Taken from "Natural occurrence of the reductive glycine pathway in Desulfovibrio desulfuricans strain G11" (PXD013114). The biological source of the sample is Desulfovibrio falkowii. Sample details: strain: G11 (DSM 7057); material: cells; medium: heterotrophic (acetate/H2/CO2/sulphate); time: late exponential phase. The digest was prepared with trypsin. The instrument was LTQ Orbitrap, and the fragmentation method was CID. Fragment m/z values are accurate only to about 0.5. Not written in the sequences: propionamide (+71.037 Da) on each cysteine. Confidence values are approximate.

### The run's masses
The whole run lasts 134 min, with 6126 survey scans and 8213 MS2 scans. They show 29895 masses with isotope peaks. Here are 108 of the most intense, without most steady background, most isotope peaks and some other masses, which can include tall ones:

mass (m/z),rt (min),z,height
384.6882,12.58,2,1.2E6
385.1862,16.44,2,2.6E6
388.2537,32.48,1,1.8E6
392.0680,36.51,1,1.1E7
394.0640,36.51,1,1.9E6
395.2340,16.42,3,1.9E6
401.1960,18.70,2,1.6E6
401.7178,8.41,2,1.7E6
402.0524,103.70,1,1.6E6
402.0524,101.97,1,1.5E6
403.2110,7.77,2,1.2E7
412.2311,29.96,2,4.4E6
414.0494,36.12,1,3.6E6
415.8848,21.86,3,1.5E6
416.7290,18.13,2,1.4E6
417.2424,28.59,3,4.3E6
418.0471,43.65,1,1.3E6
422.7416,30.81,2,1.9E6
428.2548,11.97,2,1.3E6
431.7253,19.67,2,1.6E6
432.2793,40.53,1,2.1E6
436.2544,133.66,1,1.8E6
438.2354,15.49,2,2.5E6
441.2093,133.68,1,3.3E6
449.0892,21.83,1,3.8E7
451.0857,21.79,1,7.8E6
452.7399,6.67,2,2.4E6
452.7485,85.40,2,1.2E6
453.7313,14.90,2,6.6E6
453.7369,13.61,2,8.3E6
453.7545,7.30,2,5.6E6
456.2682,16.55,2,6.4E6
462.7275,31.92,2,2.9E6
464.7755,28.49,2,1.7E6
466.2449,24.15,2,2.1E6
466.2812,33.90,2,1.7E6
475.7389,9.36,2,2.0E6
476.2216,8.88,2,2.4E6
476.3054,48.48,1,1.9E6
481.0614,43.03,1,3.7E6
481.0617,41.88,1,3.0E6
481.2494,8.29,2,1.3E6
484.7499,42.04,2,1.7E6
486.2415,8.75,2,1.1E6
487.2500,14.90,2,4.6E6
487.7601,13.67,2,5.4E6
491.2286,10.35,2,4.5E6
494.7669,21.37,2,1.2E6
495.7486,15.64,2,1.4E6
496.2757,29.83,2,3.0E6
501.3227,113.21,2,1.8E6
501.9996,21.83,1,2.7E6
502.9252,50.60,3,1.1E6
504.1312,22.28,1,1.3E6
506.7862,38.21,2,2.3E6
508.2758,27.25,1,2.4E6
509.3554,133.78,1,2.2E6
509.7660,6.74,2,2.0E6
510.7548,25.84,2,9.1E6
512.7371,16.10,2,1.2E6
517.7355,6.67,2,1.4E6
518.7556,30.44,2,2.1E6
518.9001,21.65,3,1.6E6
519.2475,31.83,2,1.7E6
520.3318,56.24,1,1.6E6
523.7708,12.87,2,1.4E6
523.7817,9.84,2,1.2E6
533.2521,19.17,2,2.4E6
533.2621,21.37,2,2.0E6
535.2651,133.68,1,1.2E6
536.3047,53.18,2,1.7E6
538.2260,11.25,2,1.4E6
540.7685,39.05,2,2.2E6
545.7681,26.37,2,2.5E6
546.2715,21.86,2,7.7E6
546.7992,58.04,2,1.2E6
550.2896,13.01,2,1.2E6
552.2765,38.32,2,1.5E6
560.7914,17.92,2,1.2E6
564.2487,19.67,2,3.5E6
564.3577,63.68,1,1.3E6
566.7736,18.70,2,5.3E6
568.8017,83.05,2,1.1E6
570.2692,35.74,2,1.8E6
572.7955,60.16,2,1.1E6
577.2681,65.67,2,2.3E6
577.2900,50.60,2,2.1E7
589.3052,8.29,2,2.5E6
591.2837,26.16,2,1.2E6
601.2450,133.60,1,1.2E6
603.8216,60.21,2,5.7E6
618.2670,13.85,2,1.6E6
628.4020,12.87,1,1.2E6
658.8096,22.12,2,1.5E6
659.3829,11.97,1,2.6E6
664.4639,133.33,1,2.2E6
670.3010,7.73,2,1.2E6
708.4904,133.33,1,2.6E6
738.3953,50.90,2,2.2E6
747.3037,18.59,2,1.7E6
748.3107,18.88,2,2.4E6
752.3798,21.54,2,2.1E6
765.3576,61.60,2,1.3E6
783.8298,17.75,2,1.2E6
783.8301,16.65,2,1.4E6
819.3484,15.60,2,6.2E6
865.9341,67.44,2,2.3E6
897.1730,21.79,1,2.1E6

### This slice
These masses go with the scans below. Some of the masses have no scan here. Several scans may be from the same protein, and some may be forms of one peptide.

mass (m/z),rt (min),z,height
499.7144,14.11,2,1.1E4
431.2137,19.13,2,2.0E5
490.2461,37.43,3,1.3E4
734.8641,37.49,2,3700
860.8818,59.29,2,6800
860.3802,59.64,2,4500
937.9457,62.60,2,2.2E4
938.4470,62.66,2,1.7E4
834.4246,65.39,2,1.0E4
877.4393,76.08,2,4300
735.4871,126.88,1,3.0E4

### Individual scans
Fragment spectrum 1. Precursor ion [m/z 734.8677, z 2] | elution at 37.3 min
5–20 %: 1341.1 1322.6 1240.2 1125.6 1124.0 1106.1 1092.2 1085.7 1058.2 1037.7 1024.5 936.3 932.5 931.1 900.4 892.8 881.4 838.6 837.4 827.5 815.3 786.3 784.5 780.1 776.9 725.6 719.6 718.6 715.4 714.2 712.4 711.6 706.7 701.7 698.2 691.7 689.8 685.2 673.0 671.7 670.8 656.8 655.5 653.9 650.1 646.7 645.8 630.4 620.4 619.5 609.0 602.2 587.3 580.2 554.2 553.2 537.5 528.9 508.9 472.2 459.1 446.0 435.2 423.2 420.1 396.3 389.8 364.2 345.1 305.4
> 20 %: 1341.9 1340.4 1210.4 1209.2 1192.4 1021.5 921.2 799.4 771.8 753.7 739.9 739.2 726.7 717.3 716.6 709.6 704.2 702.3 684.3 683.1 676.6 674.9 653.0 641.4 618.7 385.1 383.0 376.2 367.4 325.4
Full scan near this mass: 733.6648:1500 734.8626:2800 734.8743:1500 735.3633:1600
Labelled peaks:
1340.4,y12
670.8,y12 2+
345.1,b3
717.3,b7
931.1,b9
1209.2,b11
528.9,b5-NH3
1192.4,b11-NH3
725.6,precursor-H2O 2+
726.7,precursor-NH3 2+
Assignment: KTDSNGNTIYDIK
Certainty: high

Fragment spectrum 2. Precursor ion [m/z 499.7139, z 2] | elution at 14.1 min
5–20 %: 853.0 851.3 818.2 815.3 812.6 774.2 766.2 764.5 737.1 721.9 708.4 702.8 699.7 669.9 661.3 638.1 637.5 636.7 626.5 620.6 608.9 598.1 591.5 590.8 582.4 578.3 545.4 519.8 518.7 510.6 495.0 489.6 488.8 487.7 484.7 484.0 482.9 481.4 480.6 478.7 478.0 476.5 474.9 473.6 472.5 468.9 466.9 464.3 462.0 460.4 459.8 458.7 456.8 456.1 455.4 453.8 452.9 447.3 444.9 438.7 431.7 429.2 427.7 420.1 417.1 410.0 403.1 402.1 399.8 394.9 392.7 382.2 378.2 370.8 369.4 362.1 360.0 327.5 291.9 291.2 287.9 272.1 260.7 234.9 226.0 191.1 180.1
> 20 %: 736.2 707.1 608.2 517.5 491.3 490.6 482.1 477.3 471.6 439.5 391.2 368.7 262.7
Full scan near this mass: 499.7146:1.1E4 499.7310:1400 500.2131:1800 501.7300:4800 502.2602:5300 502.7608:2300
Labelled peaks:
362.1,y3
477.3,y4
608.2,y5
736.2,y6
368.7,y6 2+
851.3,y7
391.2,b3
490.6,precursor-H2O 2+
737.1,y6 13C
Assignment: FDQMDTNK
Certainty: very high

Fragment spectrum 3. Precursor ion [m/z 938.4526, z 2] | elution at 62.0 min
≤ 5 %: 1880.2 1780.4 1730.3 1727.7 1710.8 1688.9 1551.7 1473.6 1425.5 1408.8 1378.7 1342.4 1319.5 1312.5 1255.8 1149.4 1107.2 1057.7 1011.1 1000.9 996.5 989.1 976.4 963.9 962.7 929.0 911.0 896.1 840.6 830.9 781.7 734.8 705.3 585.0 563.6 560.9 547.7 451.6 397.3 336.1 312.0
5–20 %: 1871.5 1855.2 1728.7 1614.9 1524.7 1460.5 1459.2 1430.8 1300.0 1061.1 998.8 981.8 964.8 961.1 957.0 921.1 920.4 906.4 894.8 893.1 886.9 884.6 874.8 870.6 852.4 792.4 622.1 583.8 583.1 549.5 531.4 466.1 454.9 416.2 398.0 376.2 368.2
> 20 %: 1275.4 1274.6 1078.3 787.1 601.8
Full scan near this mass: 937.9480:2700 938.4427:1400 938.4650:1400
Labelled peaks:
1078.3,y11
1274.6,y13
787.1,y16 2+
416.2,b4
1312.5,b14
1425.5,b15
1728.7,b18
376.2,y3-NH3
398.0,b4-H2O
583.1,b6-H2O
996.5,b10-NH3
1408.8,b15-NH3
1710.8,b18-H2O
Assignment: TNSLGQPVDTGGNALGMDK as its M+1 isotope
Certainty: high

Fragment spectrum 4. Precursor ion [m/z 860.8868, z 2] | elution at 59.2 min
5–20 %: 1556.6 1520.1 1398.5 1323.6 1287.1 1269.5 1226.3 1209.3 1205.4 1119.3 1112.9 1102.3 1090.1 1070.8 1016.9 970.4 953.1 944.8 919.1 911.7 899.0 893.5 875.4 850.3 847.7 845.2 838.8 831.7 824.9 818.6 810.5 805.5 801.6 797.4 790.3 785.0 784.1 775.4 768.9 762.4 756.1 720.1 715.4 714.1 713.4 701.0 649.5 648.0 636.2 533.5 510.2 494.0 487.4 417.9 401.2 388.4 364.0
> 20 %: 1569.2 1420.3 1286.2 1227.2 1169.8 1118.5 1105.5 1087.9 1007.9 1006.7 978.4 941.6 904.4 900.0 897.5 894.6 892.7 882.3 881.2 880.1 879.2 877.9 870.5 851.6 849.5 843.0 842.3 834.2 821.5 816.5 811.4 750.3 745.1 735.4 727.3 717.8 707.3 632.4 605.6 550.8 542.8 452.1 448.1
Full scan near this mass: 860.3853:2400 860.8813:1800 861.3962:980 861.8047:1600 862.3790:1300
Labelled peaks:
649.5,y5
750.3,y6
821.5,y7
892.7,y8
1006.7,y9
1169.8,y10
735.4,y14 2+
970.4,b10
632.4,y5-NH3
810.5,b8-H2O
882.3,b9-NH3
1269.5,b13-NH3
1556.6,b15-NH3
851.6,precursor-H2O 2+
1007.9,y9 13C
Assignment: SYGGEGYNAATNTWTK as its M+1 isotope
Certainty: very high

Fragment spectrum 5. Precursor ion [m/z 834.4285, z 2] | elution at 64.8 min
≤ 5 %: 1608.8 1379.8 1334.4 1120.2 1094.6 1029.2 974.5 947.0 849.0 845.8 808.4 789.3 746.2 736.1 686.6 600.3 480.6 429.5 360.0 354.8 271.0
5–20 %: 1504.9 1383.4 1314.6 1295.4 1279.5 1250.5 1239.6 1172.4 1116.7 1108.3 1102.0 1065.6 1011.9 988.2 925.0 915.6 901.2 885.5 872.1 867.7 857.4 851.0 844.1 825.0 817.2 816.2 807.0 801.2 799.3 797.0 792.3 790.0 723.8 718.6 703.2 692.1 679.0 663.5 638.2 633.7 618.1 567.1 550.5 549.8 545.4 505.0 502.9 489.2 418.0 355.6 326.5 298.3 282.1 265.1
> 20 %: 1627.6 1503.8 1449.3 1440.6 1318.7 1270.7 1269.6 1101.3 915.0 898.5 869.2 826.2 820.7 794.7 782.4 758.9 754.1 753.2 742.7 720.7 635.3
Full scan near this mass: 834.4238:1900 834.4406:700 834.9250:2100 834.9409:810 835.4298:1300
Labelled peaks:
418.0,y4
489.2,y5
801.2,y8
1101.3,y10
1172.4,y11
1269.6,y12
635.3,y12 2+
1383.4,y13
1440.6,y14
720.7,y14 2+
567.1,b6
753.2,b7
1250.5,b12
736.1,b7-NH3
1334.4,b13-NH3
826.2,precursor-NH3 2+
1270.7,y12 13C
Assignment: NIGNPAWNNPTATAVK
Certainty: very high

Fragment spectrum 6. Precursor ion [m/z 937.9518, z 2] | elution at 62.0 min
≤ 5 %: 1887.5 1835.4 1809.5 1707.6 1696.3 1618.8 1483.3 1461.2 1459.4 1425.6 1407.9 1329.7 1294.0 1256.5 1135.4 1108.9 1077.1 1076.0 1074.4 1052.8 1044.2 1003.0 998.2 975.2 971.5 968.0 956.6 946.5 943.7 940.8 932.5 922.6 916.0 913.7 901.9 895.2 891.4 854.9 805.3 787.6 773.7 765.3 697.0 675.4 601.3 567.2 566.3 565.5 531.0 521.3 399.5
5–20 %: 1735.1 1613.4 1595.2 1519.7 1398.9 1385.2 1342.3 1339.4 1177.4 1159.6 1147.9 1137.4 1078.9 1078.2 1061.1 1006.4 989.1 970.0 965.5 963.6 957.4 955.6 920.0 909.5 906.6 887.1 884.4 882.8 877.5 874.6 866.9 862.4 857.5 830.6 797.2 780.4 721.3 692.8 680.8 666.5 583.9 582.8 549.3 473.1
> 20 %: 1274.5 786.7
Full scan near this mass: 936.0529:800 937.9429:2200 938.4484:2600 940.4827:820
Labelled peaks:
805.3,y8
862.4,y9
963.6,y10
1078.2,y11
1177.4,y12
1274.5,y13
786.7,y16 2+
830.6,y17 2+
473.1,b5
601.3,b6
797.2,b8
1425.6,b15
1159.6,y12-H2O
1256.5,y13-H2O
780.4,b8-NH3
895.2,b9-NH3
884.4,a9
Assignment: TNSLGQPVDTGGNALGMDK
Certainty: very high

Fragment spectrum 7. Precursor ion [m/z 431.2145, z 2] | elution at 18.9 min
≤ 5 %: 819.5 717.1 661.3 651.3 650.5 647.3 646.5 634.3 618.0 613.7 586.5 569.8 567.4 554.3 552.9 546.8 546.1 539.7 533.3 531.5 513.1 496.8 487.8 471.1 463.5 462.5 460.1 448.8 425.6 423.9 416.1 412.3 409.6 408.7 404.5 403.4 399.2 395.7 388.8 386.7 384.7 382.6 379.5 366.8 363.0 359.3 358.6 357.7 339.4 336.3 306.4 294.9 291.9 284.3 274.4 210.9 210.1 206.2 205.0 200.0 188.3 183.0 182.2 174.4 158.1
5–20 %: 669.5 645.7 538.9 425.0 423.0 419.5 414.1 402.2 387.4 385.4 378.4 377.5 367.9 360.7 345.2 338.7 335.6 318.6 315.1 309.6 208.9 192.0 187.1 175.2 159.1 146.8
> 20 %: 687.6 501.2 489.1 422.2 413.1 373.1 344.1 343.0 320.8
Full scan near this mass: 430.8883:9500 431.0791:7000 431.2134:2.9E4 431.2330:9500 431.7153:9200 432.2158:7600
Labelled peaks:
373.1,y3
501.2,y4
344.1,y5 2+
489.1,b4
343.0,b3-H2O
175.2,y1 or b2
687.6,y5 or b6
422.2,precursor-H2O 2+
159.1,Imm-W
Assignment: SSWQPTR
Certainty: very high

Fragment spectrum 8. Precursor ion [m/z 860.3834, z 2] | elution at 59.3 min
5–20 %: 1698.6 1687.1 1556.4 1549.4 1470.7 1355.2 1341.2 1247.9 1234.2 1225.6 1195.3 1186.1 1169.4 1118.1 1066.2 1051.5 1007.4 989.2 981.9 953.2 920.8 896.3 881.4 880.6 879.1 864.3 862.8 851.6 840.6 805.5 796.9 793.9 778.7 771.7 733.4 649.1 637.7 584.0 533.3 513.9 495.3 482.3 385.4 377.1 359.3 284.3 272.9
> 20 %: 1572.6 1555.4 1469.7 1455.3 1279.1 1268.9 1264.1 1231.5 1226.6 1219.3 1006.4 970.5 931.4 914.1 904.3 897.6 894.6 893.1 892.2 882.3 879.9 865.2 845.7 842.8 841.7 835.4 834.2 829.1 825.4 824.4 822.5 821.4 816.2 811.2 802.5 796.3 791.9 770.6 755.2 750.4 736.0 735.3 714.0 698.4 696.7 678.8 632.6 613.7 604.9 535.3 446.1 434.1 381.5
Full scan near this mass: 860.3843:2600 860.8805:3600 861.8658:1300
Labelled peaks:
434.1,y3
535.3,y4
649.1,y5
750.4,y6
821.4,y7
1006.4,y9
1169.4,y10
1226.6,y11
1469.7,y14
735.3,y14 2+
970.5,b10
733.4,y6-NH3
533.3,b6-H2O
881.4,b9-H2O
851.6,precursor-H2O 2+
822.5,y7 13C
1007.4,y9 13C
1470.7,y14 13C
Assignment: SYGGEGYNAATNTWTK
Certainty: very high

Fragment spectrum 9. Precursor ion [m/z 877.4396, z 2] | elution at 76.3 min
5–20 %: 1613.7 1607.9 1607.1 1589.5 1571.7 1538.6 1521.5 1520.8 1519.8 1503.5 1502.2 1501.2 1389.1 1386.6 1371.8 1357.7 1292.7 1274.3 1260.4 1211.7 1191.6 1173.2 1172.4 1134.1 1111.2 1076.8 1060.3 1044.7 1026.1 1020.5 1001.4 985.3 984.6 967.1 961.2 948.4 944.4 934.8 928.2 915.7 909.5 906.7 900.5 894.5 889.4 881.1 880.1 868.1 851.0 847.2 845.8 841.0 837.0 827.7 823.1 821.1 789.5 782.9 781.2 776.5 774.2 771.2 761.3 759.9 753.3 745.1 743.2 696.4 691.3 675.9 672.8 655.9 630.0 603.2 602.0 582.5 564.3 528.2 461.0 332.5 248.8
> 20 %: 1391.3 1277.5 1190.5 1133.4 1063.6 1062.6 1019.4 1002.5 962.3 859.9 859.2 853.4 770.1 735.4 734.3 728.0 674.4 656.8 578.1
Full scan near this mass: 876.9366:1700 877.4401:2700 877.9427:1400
Labelled peaks:
734.3,y7
1062.6,y10
1133.4,y11
1190.5,y12
1277.5,y13
696.4,y14 2+
1538.6,y15
691.3,b7
1019.4,b10
944.4,y9-NH3
774.2,b8-H2O
889.4,b9-NH3
1001.4,b10-H2O
1172.4,b12-H2O
868.1,precursor-H2O 2+
735.4,y7 13C
1020.5,b10 13C
1063.6,y10 13C
1191.6,y12 13C
Assignment: LTFNSGATNLGNTDLSK as its M+1 isotope
Certainty: very high

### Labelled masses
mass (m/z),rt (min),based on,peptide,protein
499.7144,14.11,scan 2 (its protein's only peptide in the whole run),FDQMDTNK,EF-hand domain-containing protein (A0ABQ0E4C2) (rests on one peptide)
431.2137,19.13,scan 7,SSWQPTR,Flagellar hook protein FlgE (A0ABQ0E7E3)
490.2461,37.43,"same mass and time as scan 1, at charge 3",KTDSNGNTIYDIK,Flagellar hook protein FlgE (A0ABQ0E7E3)
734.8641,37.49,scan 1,KTDSNGNTIYDIK,Flagellar hook protein FlgE (A0ABQ0E7E3)
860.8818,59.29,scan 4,SYGGEGYNAATNTWTK as its M+1 isotope,Flagellar hook protein FlgE (A0ABQ0E7E3)
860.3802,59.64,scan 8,SYGGEGYNAATNTWTK,Flagellar hook protein FlgE (A0ABQ0E7E3)
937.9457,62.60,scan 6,TNSLGQPVDTGGNALGMDK,Flagellar hook protein FlgE (A0ABQ0E7E3)
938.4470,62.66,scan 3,TNSLGQPVDTGGNALGMDK as its M+1 isotope,Flagellar hook protein FlgE (A0ABQ0E7E3)
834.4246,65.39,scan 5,NIGNPAWNNPTATAVK,Flagellar hook protein FlgE (A0ABQ0E7E3)
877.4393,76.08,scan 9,LTFNSGATNLGNTDLSK as its M+1 isotope,Flagellar hook protein FlgE (A0ABQ0E7E3)
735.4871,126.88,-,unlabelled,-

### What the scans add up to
- Scans 1, 3, 4, 5, 6, 7, 8 and 9: 6 peptides of Flagellar hook protein FlgE (Defa_11210, A0ABQ0E7E3). These scans cover residues 140-156, 254-266, 289-304, 365-371 and 422-456 of its 807 residues.